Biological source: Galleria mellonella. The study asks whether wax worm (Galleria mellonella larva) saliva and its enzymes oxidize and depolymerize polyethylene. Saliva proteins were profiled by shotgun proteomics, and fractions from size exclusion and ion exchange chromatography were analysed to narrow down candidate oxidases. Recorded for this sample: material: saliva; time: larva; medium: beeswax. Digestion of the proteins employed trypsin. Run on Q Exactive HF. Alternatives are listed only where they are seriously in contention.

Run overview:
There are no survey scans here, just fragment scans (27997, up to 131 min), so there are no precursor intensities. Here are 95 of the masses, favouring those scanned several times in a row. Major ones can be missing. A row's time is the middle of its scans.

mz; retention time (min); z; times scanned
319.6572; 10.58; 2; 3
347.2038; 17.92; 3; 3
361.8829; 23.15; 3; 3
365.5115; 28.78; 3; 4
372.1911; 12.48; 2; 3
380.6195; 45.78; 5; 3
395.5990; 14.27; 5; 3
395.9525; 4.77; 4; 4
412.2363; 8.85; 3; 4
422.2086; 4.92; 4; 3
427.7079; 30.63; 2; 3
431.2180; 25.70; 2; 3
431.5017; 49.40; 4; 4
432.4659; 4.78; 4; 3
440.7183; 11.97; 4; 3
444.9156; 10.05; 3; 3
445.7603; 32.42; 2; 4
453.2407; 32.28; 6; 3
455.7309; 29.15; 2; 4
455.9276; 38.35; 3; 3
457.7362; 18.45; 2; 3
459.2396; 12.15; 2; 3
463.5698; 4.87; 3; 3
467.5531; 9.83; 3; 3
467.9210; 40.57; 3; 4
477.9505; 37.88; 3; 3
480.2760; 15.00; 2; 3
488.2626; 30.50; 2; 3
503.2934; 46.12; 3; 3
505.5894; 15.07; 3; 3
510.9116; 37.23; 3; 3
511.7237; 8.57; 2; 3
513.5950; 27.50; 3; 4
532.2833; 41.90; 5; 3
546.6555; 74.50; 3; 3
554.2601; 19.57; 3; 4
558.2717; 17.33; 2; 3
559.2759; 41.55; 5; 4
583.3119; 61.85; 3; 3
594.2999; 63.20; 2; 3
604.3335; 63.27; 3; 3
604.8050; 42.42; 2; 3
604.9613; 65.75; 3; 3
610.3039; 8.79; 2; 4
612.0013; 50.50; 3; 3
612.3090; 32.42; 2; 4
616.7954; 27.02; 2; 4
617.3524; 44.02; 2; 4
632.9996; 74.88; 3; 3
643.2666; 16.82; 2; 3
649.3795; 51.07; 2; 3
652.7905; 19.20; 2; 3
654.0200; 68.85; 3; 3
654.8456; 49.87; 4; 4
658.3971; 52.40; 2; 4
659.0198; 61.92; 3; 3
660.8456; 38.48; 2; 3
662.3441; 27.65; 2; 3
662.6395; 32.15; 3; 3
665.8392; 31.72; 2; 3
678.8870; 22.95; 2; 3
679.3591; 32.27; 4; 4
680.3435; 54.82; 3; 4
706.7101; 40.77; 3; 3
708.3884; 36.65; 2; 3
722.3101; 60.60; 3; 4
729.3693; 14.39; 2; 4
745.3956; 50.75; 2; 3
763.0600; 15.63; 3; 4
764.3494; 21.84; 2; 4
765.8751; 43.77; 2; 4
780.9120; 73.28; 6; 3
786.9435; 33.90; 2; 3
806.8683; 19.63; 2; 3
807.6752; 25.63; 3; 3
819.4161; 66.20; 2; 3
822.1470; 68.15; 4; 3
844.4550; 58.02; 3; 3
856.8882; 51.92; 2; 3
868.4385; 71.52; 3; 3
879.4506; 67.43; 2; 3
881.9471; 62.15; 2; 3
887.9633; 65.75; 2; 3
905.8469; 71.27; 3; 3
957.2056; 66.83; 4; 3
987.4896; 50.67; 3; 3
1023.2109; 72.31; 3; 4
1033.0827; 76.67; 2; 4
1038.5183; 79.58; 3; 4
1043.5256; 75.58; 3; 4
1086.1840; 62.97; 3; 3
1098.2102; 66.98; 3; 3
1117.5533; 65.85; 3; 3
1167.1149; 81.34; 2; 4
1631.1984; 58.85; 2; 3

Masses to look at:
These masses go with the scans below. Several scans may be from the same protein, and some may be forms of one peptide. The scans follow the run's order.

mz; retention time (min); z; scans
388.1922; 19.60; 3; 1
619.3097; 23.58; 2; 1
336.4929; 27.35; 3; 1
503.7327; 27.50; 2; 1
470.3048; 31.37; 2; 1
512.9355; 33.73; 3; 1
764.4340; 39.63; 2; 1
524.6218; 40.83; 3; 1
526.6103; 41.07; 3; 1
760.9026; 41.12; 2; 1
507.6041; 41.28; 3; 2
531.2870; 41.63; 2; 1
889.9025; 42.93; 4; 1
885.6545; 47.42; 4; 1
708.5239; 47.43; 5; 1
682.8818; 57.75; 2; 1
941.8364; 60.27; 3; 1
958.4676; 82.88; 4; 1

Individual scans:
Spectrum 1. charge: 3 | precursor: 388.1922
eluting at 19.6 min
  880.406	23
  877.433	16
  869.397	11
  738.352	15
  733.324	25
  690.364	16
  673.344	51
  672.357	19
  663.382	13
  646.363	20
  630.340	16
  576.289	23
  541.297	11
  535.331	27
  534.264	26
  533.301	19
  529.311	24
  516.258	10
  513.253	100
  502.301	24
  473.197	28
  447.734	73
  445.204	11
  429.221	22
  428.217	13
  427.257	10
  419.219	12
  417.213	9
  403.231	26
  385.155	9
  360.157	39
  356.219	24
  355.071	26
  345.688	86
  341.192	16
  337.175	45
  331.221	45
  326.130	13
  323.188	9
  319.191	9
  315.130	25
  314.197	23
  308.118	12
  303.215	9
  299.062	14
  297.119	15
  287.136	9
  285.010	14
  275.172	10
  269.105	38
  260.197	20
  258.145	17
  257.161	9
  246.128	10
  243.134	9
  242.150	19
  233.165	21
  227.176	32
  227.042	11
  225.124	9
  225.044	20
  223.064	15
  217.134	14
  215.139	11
Best hit: HMGFPFDRR (0.99)
From: tyrosinase (LOC113517945, A0ABM3MJW3)
Fragment matches:
269.11 → b2
308.12 → b3-H2O
314.20 → y2-NH3
326.13 → b3
331.22 → y2
337.18 → y5-NH3²⁺
345.69 → y5²⁺
360.16 → internal PFD
419.22 → y6²⁺
429.22 → y3-NH3
445.20 → a4
447.73 → y7²⁺
473.20 → b4
513.25 → y8²⁺
516.26 → internal PFDR
576.29 → y4-NH3
672.36 → y5-H2O
673.34 → y5-NH3
690.36 → y5
877.43 → y7-NH3

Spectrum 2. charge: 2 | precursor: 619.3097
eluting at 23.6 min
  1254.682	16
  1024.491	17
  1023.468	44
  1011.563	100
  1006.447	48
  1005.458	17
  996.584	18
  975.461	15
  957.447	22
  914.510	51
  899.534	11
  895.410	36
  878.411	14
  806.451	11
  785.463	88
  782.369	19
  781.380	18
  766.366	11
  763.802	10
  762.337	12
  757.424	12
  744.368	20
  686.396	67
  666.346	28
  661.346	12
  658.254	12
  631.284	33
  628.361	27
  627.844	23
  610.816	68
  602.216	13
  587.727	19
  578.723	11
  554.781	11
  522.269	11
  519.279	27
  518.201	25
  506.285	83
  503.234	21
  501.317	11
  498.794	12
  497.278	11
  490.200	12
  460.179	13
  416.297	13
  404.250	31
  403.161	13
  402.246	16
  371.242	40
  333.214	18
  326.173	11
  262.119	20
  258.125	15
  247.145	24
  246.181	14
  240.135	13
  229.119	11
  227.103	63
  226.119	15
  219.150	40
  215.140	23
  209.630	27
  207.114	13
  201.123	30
Best hit: TIQNDFDASVK (0.99)
From: Serine protease inhibitor 77Ba-like (LOC113509391, A0A6J1W742)
Fragment matches:
215.14 → b2
246.18 → y2
326.17 → b3-NH3
333.21 → y3
404.25 → y4
503.23 → y9-H2O²⁺
519.28 → y5
666.35 → y6
781.38 → y7
895.41 → y8
1005.46 → y9-H2O
1006.45 → y9-NH3
1023.47 → y9

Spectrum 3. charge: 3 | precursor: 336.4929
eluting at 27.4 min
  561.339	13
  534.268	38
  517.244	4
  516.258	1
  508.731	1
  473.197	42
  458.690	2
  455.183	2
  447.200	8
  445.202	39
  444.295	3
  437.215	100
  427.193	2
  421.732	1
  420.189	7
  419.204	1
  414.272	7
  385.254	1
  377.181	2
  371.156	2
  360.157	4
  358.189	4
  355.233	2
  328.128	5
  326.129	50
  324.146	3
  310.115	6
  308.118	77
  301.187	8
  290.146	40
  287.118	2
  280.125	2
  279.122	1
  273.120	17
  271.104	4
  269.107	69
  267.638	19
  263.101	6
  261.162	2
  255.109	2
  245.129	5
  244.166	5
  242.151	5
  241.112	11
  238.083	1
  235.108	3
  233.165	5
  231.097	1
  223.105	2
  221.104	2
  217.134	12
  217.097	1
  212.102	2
Best hit: HMGFPFDR selected as M+1 (0.99)
From: tyrosinase (LOC113517945, A0ABM3MJW3)
Fragment matches:
217.13 → internal FP-CO
235.11 → internal FD-CO
241.11 → a2
245.13 → internal FP
263.10 → internal FD
267.64 → y4²⁺
269.11 → b2
273.12 → y2-NH3
290.15 → y2
308.12 → b3-H2O
326.13 → b3
360.16 → internal PFD
419.20 → y3-H2O
420.19 → y3-NH3
437.22 → y3
445.20 → a4
455.18 → b4-H2O
473.20 → b4
516.26 → y4-H2O
517.24 → y4-NH3
534.27 → y4

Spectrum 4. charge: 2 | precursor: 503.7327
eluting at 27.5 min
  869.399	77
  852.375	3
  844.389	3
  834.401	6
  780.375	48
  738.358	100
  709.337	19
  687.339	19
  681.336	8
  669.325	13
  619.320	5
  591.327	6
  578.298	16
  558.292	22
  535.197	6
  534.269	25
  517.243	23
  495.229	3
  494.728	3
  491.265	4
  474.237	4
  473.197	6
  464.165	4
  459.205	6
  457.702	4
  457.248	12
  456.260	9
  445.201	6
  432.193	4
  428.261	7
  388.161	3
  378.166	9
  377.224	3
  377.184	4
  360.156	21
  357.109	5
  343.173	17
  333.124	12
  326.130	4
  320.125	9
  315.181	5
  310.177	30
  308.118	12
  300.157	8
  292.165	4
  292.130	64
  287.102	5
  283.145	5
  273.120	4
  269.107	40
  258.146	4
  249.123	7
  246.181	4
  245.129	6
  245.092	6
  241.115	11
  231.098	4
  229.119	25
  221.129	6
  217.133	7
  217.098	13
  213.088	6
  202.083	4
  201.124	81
Compared with scan 1, the neutral mass is about 156.10 Da lighter. The peaks in common include that scan's b2, b3 and b4. Moved by the same mass: that scan's y5 to 534.27 (y4 here).
Best hit: HMGFPFDR (0.99)
From: tyrosinase (LOC113517945, A0ABM3MJW3)
Fragment matches:
241.12 → a2
269.11 → b2
273.12 → y2-NH3
308.12 → b3-H2O
326.13 → b3
360.16 → internal PFD
445.20 → a4
473.20 → b4
494.73 → precursor-H2O²⁺
495.23 → precursor-H2O²⁺ isotope
517.24 → y4-NH3
534.27 → y4
681.34 → y5
738.36 → y6
852.38 → y7-NH3
869.40 → y7

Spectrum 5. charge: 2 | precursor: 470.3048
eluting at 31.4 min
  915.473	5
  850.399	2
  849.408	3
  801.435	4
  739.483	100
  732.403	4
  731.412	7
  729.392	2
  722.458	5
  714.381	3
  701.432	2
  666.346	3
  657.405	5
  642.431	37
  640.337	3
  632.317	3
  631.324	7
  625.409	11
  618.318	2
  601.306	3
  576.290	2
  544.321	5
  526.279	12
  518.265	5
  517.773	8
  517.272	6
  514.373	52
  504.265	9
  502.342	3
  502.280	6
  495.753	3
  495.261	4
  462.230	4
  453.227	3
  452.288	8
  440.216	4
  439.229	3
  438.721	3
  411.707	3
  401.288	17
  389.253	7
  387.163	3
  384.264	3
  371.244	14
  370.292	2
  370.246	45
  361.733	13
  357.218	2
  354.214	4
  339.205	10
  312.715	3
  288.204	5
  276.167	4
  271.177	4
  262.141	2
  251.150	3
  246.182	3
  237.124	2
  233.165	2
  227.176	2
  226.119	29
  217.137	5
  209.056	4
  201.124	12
Best hit: TVPQILLR (0.99)
From: Aldo-keto reductase AKR2E4-like (LOC113511349, A0ABM3N7C6)
Fragment matches:
201.12 → b2
226.12 → internal PQ
227.18 → internal IL
271.18 → y2-NH3
288.20 → y2
339.21 → internal PQI
361.73 → y6-NH3²⁺
370.25 → y6²⁺
384.26 → y3-NH3
401.29 → y3
452.29 → internal PQIL
514.37 → y4
625.41 → y5-NH3
642.43 → y5
722.46 → y6-NH3
739.48 → y6

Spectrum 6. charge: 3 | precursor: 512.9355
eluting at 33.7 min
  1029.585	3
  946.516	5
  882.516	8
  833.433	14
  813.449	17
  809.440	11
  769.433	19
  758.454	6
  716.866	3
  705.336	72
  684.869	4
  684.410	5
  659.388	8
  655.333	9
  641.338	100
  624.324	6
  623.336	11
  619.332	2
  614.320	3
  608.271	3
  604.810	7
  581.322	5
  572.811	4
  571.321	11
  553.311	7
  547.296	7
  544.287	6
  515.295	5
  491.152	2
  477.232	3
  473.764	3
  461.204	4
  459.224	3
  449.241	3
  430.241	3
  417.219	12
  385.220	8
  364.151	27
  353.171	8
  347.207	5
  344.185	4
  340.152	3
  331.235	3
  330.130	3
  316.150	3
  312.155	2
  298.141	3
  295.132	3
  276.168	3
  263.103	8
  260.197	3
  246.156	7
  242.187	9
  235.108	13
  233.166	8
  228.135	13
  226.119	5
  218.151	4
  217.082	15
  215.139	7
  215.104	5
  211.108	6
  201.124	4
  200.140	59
Best hit: NLTDFLKPNM[Oxidation]ATR (0.99)
From: tyrosinase (LOC113517945, A0ABM3MJW3)
Fragment matches:
200.14 → a2
211.11 → b2-NH3
228.14 → b2
276.17 → y2
312.16 → b3-NH3
347.21 → y3
353.17 → y6²⁺
364.15 → internal TDF
385.22 → y7-CH4SO²⁺
417.22 → y7²⁺
430.24 → y4-CH4SO
473.76 → y8²⁺
477.23 → internal LTDF
515.30 → y9-CH4SO²⁺
544.29 → y5-CH4SO
547.30 → y9²⁺
572.81 → y10-CH4SO²⁺
604.81 → y10²⁺
623.34 → y11-CH4SO²⁺
641.34 → y6-CH4SO
655.33 → y11²⁺
705.34 → y6
769.43 → y7-CH4SO
833.43 → y7
882.52 → y8-CH4SO
946.52 → y8
1029.59 → y9-CH4SO

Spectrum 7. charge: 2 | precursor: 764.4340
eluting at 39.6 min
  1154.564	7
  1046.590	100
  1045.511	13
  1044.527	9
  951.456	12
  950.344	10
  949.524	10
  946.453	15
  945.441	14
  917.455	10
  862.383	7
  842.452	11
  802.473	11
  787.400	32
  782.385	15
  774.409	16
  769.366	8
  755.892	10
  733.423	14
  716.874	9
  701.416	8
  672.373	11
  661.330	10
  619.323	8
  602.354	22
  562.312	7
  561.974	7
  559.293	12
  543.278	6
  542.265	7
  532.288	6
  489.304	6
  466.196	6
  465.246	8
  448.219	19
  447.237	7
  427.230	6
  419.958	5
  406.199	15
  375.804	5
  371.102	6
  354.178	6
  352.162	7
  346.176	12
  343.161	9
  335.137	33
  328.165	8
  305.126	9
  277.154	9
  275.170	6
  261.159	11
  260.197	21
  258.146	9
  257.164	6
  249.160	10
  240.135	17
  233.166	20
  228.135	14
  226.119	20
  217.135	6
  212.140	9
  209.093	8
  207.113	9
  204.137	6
Best hit: unidentified

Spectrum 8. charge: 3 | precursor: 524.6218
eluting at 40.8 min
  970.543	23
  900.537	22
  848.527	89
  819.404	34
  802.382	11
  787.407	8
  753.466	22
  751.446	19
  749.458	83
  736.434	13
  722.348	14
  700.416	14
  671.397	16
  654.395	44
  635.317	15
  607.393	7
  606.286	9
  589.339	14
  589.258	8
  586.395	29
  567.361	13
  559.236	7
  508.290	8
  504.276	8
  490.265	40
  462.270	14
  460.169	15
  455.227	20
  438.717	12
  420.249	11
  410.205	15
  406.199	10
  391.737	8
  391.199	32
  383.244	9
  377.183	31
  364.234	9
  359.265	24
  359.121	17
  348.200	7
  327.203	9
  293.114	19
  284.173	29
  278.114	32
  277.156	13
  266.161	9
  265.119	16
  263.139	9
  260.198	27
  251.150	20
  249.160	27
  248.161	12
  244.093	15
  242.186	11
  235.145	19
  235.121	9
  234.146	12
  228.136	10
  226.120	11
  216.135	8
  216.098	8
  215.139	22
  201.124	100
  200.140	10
Best hit: VTNEDIFVSAIVHK (0.99)
From: Serine protease inhibitor 77Ba-like (LOC113509391, A0A6J1W742)
Fragment matches:
201.12 → b2
266.16 → y2-H2O
284.17 → y2
359.12 → internal NED
383.24 → y3
460.17 → internal TNED
559.24 → b5
567.36 → y5
654.40 → y6
736.43 → y7-NH3
753.47 → y7
802.38 → b7-NH3
819.40 → b7
900.54 → y8

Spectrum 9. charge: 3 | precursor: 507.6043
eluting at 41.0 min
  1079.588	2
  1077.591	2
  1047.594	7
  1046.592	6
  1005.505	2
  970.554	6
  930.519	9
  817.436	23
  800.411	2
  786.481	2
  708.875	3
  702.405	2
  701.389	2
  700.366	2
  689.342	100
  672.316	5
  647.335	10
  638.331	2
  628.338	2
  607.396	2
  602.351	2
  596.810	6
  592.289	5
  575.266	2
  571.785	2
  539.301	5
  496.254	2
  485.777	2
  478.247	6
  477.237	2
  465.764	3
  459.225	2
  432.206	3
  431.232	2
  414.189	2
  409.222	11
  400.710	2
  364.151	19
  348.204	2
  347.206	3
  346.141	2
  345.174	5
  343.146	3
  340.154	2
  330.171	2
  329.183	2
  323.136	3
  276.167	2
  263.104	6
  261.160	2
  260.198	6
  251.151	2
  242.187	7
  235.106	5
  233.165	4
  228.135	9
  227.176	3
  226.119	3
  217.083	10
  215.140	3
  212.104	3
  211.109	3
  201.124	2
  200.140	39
Relative to scan 6, this peptide measures about 15.99 Da lighter. Shared peaks include that scan's b2, y2 and y3. Moved by the same mass, divided by the ion's charge: scan 6's y6 to 689.34, y6²⁺ to 345.17, y7 to 817.44, y7²⁺ to 409.22, y8 to 930.52.
Best hit: NLTDFLKPNMATR (0.99)
From: tyrosinase (LOC113517945, A0ABM3MJW3)
Fragment matches:
200.14 → a2
211.11 → b2-NH3
212.10 → internal PN
215.14 → internal LT
217.08 → internal TD
228.14 → b2
233.17 → internal FL-CO
235.11 → internal DF-CO
242.19 → internal LK
261.16 → internal FL
263.10 → internal DF
276.17 → y2
329.18 → b3
343.15 → internal PNM
345.17 → y6²⁺
346.14 → internal TDF-H2O
347.21 → y3
364.15 → internal TDF
400.71 → y7-NH3²⁺
409.22 → y7²⁺
465.76 → y8²⁺
477.24 → internal LTDF
478.25 → y4
539.30 → y9²⁺
575.27 → y5-NH3
592.29 → y5
596.81 → y10²⁺
638.33 → y11-H2O²⁺
647.34 → y11²⁺
672.32 → y6-NH3
689.34 → y6
800.41 → y7-NH3
817.44 → y7
930.52 → y8
1077.59 → y9

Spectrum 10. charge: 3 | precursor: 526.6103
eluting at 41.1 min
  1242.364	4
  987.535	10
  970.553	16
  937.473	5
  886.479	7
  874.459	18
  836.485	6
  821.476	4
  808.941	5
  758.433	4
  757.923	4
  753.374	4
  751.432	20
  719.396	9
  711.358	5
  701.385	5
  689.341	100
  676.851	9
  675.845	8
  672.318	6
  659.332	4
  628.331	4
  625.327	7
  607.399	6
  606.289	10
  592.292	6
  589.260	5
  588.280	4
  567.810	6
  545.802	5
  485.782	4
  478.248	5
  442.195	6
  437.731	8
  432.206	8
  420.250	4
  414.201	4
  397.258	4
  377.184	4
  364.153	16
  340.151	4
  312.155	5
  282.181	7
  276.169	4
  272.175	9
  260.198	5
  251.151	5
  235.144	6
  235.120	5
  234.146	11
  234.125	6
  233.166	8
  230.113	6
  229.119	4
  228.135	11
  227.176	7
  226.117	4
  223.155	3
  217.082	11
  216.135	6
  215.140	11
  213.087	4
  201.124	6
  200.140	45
Against scan 9, this peptide measures about 57.02 Da heavier. Recurring here: scan 9's b2, y2, y4, y5 and y6. Shifted by that mass, divided by the ion's charge: scan 9's y7 to 874.46, y7²⁺ to 437.73, y8 to 987.54, y9²⁺ to 567.81, y10²⁺ to 625.33.
Best hit: NLTDFLK[Carbamidomethyl]PNMATR (0.90)
From: tyrosinase (LOC113517945, A0ABM3MJW3)
Fragment matches:
200.14 → a2
215.14 → internal LT
217.08 → internal TD
228.14 → b2
276.17 → y2
312.16 → b3-NH3
364.15 → internal TDF
437.73 → y7²⁺
478.25 → y4
567.81 → y9²⁺
592.29 → y5
625.33 → y10²⁺
672.32 → y6-NH3
675.85 → y11²⁺
689.34 → y6
874.46 → y7
987.54 → y8

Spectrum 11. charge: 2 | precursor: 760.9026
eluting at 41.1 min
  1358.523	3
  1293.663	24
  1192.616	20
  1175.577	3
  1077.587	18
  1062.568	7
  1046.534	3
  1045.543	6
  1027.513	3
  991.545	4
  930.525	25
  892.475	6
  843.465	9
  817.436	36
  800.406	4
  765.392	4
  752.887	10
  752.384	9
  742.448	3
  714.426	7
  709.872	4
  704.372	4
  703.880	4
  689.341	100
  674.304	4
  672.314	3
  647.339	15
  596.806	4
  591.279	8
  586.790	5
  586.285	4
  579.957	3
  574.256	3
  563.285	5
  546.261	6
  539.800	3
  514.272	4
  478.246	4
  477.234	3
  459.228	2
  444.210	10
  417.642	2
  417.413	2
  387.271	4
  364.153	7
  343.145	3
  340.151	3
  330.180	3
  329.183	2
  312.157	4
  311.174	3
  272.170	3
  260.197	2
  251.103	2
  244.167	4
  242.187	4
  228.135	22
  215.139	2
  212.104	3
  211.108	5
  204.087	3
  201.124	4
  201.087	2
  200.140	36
The same neutral mass as scan 9, at another charge and at about the same time. Shared peaks include scan 9's b3, y4, y6, y7, y8, y9, y10²⁺ and y11²⁺.
Best hit: NLTDFLKPNMATR (0.99)
From: tyrosinase (LOC113517945, A0ABM3MJW3)
Fragment matches:
200.14 → a2
211.11 → b2-NH3
212.10 → internal PN
215.14 → internal LT
228.14 → b2
242.19 → internal LK
311.17 → b3-H2O
312.16 → b3-NH3
329.18 → b3
330.18 → y3-NH3
343.15 → internal PNM
364.15 → internal TDF
444.21 → b4
477.23 → internal LTDF
478.25 → y4
563.29 → a5
574.26 → b5-NH3
591.28 → b5
596.81 → y10²⁺
647.34 → y11²⁺
672.31 → y6-NH3
689.34 → y6
703.88 → y12²⁺
752.38 → precursor-NH3²⁺
752.89 → precursor-NH3²⁺ isotope
800.41 → y7-NH3
817.44 → y7
930.53 → y8
1077.59 → y9
1192.62 → y10
1293.66 → y11

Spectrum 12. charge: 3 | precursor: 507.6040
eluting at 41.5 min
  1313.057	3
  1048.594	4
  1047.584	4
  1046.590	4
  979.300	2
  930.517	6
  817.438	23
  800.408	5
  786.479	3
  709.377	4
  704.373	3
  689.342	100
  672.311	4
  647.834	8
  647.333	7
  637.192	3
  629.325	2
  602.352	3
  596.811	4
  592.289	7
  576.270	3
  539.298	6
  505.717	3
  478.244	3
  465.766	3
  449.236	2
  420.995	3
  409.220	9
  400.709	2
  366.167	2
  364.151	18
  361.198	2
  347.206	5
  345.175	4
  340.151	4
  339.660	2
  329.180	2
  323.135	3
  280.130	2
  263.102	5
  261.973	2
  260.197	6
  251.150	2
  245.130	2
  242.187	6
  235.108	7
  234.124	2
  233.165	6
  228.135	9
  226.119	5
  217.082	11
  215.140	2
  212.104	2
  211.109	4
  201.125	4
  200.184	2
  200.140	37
The same neutral mass as scan 11, at another charge and at about the same time. Shared peaks include scan 11's b2, b3, y4, y6, y7, y8, y10²⁺ and y11²⁺.
Best hit: NLTDFLKPNMATR (0.99)
From: tyrosinase (LOC113517945, A0ABM3MJW3)
Fragment matches:
200.14 → a2
211.11 → b2-NH3
212.10 → internal PN
215.14 → internal LT
217.08 → internal TD
228.14 → b2
235.11 → internal DF-CO
242.19 → internal LK
263.10 → internal DF
329.18 → b3
345.18 → y6²⁺
347.21 → y3
364.15 → internal TDF
400.71 → y7-NH3²⁺
409.22 → y7²⁺
465.77 → y8²⁺
478.24 → y4
539.30 → y9²⁺
592.29 → y5
596.81 → y10²⁺
647.33 → y11²⁺
647.83 → y11²⁺ isotope
672.31 → y6-NH3
689.34 → y6
704.37 → b6
800.41 → y7-NH3
817.44 → y7
930.52 → y8

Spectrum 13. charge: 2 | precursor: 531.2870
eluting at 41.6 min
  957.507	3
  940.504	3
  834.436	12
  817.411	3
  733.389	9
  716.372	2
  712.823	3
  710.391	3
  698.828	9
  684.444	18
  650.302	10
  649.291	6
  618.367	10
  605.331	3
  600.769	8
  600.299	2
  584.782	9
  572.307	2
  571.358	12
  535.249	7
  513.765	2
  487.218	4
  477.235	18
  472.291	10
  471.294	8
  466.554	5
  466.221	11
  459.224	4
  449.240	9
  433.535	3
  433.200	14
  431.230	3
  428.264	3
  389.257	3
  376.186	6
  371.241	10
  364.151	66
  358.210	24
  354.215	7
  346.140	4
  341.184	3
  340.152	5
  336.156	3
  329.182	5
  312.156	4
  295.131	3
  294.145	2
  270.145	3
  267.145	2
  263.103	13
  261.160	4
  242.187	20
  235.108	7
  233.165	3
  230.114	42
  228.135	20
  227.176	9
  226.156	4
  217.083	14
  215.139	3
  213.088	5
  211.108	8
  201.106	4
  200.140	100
Relative to scan 12, this peptide measures about 459.23 Da lighter. Recurring here: that scan's b2 and b3. Moved by the same mass: scan 12's y6 to 230.11 (y2 here), y7 to 358.21 (y3 here), y8 to 471.29 (y4 here).
Best hit: NLTDFLKPN (0.99)
From: tyrosinase (LOC113517945, A0ABM3MJW3)
Fragment matches:
200.14 → a2
211.11 → b2-NH3
213.09 → y2-NH3
215.14 → internal LT
217.08 → internal TD
226.16 → internal KP
228.14 → b2
230.11 → y2
233.17 → internal FL-CO
235.11 → internal DF-CO
242.19 → internal LK
261.16 → internal FL
263.10 → internal DF
312.16 → b3-NH3
329.18 → b3
341.18 → y3-NH3
346.14 → internal TDF-H2O
358.21 → y3
364.15 → internal TDF
376.19 → internal DFL
389.26 → internal FLK
471.29 → y4
477.24 → internal LTDF
618.37 → y5
733.39 → y6
817.41 → y7-NH3
834.44 → y7

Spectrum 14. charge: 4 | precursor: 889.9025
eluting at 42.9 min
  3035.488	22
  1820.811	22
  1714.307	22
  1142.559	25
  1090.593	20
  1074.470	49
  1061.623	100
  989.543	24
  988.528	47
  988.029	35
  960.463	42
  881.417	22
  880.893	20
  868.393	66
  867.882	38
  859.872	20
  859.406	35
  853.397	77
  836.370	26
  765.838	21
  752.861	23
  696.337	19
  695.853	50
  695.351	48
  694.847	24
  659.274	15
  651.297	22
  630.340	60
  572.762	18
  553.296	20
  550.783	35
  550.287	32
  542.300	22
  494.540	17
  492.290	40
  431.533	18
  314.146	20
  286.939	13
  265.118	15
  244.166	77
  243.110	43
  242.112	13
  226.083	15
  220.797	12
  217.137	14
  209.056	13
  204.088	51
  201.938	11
Best hit: NQANRPGDPGSATAAEFDFC[Carbamidomethyl]GC[Carbamidomethyl]GWPHHM[Oxidation]LIPK selected as M+2 (0.60); or other (0.40)
From: tyrosinase (LOC113517945, A0ABM3MJW3), if the peptide is right
Fragment matches:
226.08 → b2-NH3
242.11 → internal PGS
243.11 → b2
244.17 → y2
314.15 → b3
696.34 → y11²⁺
836.37 → b8-NH3
853.40 → b8
988.53 → y8

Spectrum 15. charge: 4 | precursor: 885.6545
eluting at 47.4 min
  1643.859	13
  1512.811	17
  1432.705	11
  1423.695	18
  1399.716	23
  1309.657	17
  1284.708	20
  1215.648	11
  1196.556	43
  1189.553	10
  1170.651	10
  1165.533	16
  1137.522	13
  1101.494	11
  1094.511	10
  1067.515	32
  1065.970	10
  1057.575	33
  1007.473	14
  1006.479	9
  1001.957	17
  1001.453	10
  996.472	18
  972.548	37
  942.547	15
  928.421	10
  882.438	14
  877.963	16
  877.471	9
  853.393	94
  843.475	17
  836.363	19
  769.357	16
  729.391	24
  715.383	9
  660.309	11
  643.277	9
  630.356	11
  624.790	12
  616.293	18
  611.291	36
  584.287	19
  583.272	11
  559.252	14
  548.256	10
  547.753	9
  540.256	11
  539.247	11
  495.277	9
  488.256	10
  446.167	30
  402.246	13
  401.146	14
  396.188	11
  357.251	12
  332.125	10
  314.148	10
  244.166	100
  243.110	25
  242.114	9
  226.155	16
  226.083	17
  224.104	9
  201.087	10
Best hit: NQANRPGDPGSATAAEFDFC[Carbamidomethyl]GC[Carbamidomethyl]GWPHHMLIPK selected as M+1 (0.90)
From: tyrosinase (LOC113517945, A0ABM3MJW3)
Fragment matches:
201.09 → internal AE
224.10 → internal PGS-H2O
226.08 → b2-NH3
226.16 → y2-H2O
242.11 → internal PGS
243.11 → b2
244.17 → y2
314.15 → b3
357.25 → y3
495.28 → internal HMLI
547.75 → b11²⁺
548.26 → b11²⁺ isotope
583.27 → b12²⁺
584.29 → b5
624.79 → b13-H2O²⁺
660.31 → b14-H2O²⁺
729.39 → internal PHHMLI
769.36 → b16²⁺
836.36 → b8-NH3
853.39 → b8
972.55 → y8
1001.45 → y16²⁺
1001.96 → y16²⁺ isotope
1007.47 → b10
1065.97 → y17²⁺
1094.51 → b11
1101.49 → y18²⁺
1165.53 → b12
1215.65 → y10
1432.71 → y12

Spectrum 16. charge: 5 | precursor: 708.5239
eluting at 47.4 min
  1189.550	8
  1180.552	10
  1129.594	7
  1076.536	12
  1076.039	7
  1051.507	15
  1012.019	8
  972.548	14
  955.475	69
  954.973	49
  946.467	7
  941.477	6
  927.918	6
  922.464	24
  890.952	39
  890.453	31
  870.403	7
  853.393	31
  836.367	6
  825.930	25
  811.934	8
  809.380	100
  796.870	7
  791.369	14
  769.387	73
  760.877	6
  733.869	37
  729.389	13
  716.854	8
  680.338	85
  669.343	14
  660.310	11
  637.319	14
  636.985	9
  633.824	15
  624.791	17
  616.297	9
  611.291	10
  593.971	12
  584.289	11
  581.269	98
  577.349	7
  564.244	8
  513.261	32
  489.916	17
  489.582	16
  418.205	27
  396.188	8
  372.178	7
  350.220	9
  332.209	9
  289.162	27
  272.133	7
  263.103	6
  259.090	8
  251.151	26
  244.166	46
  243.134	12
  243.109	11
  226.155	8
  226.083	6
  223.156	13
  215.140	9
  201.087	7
Best hit: NQANRPGDPGSATAAEFDFC[Carbamidomethyl]GC[Carbamidomethyl]GWPHHMLIPK (0.90)
From: tyrosinase (LOC113517945, A0ABM3MJW3)
Fragment matches:
226.08 → b2-NH3
226.16 → y2-H2O
243.11 → b2
244.17 → y2
584.29 → b5
624.79 → b13-H2O²⁺
660.31 → b14-H2O²⁺
716.85 → y12²⁺
796.87 → y13²⁺
836.37 → b8-NH3
853.39 → b8
870.40 → y14²⁺
927.92 → y15²⁺
972.55 → y8

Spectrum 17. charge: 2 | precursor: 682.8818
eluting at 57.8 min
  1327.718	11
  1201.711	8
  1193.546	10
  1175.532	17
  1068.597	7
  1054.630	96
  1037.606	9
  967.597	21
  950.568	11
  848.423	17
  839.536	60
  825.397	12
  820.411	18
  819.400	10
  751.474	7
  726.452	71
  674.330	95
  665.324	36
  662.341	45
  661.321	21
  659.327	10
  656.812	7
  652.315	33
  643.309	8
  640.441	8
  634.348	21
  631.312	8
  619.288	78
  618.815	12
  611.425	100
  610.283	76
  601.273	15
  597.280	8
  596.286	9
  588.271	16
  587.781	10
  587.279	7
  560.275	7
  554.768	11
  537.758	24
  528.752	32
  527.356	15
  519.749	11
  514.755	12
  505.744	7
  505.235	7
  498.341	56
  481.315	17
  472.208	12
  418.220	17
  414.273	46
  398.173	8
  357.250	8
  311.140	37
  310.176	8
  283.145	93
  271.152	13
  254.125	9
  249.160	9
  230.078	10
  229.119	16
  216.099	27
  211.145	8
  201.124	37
Best hit: YFSQLDLPLIR (0.99)
From: Carbohydrate sulfotransferase (LOC113516902, A0A6J1WWW1)
Fragment matches:
283.15 → a2
311.14 → b2
398.17 → b3
481.32 → y4-NH3
498.34 → y4
611.43 → y5
726.45 → y6
839.54 → y7
950.57 → y8-NH3
967.60 → y8
1037.61 → y9-NH3
1054.63 → y9
1201.71 → y10

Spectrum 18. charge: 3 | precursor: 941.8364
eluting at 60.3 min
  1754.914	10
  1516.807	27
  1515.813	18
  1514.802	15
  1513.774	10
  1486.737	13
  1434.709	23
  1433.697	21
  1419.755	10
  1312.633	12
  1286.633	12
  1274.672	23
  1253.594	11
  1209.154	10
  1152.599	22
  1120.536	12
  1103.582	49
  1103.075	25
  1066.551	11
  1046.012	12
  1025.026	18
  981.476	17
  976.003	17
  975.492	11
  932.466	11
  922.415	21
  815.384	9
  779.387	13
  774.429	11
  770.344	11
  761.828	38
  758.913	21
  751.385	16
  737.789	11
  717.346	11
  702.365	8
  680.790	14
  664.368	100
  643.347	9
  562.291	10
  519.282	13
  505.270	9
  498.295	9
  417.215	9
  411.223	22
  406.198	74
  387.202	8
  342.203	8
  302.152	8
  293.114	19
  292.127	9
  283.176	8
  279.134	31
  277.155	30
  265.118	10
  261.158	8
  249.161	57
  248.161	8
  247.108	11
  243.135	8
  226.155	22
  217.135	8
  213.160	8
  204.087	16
Best hit: no confident match

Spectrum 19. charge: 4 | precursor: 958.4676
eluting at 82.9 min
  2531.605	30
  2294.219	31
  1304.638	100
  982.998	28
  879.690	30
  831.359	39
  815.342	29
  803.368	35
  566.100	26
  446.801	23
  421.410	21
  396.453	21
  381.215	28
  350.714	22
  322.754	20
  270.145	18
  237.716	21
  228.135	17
Best hit: not identified

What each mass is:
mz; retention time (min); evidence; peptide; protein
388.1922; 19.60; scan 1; HMGFPFDRR; tyrosinase (A0ABM3MJW3)
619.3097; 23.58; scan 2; TIQNDFDASVK; Serine protease inhibitor 77Ba-like (A0A6J1W742)
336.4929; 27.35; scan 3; HMGFPFDR selected as M+1; tyrosinase (A0ABM3MJW3)
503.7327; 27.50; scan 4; HMGFPFDR; tyrosinase (A0ABM3MJW3)
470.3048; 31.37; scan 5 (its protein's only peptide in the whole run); TVPQILLR; Aldo-keto reductase AKR2E4-like (A0ABM3N7C6) (rests on one peptide)
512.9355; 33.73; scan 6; NLTDFLKPNM[Oxidation]ATR; tyrosinase (A0ABM3MJW3)
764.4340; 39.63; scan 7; unlabelled; -
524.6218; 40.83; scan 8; VTNEDIFVSAIVHK; Serine protease inhibitor 77Ba-like (A0A6J1W742)
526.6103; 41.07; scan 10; NLTDFLK[Carbamidomethyl]PNMATR; tyrosinase (A0ABM3MJW3)
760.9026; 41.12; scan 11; NLTDFLKPNMATR; tyrosinase (A0ABM3MJW3)
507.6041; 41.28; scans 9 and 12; NLTDFLKPNMATR; tyrosinase (A0ABM3MJW3)
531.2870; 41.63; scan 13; NLTDFLKPN; tyrosinase (A0ABM3MJW3)
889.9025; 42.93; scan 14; NQANRPGDPGSATAAEFDFC[Carbamidomethyl]GC[Carbamidomethyl]GWPHHM[Oxidation]LIPK selected as M+2 (uncertain); tyrosinase (A0ABM3MJW3), if the peptide is right
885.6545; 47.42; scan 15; NQANRPGDPGSATAAEFDFC[Carbamidomethyl]GC[Carbamidomethyl]GWPHHMLIPK selected as M+1; tyrosinase (A0ABM3MJW3)
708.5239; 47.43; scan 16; NQANRPGDPGSATAAEFDFC[Carbamidomethyl]GC[Carbamidomethyl]GWPHHMLIPK; tyrosinase (A0ABM3MJW3)
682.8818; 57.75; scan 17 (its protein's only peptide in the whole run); YFSQLDLPLIR; Carbohydrate sulfotransferase (A0A6J1WWW1) (rests on one peptide)
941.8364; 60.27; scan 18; unlabelled; -
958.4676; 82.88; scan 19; unlabelled; -

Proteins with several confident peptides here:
- Scans 1, 3, 4, 6, 9, 10, 11, 12, 13, 15 and 16: 5 peptides of tyrosinase (LOC113517945, A0ABM3MJW3). These scans cover residues 561-592, 641-649 and 654-666 of its 683 residues. Scan 14 may belong here too.
- Scans 2 and 8: 2 peptides of Serine protease inhibitor 77Ba-like (LOC113509391, A0A6J1W742). These scans cover residues 129-139 and 328-341 of its 400 residues.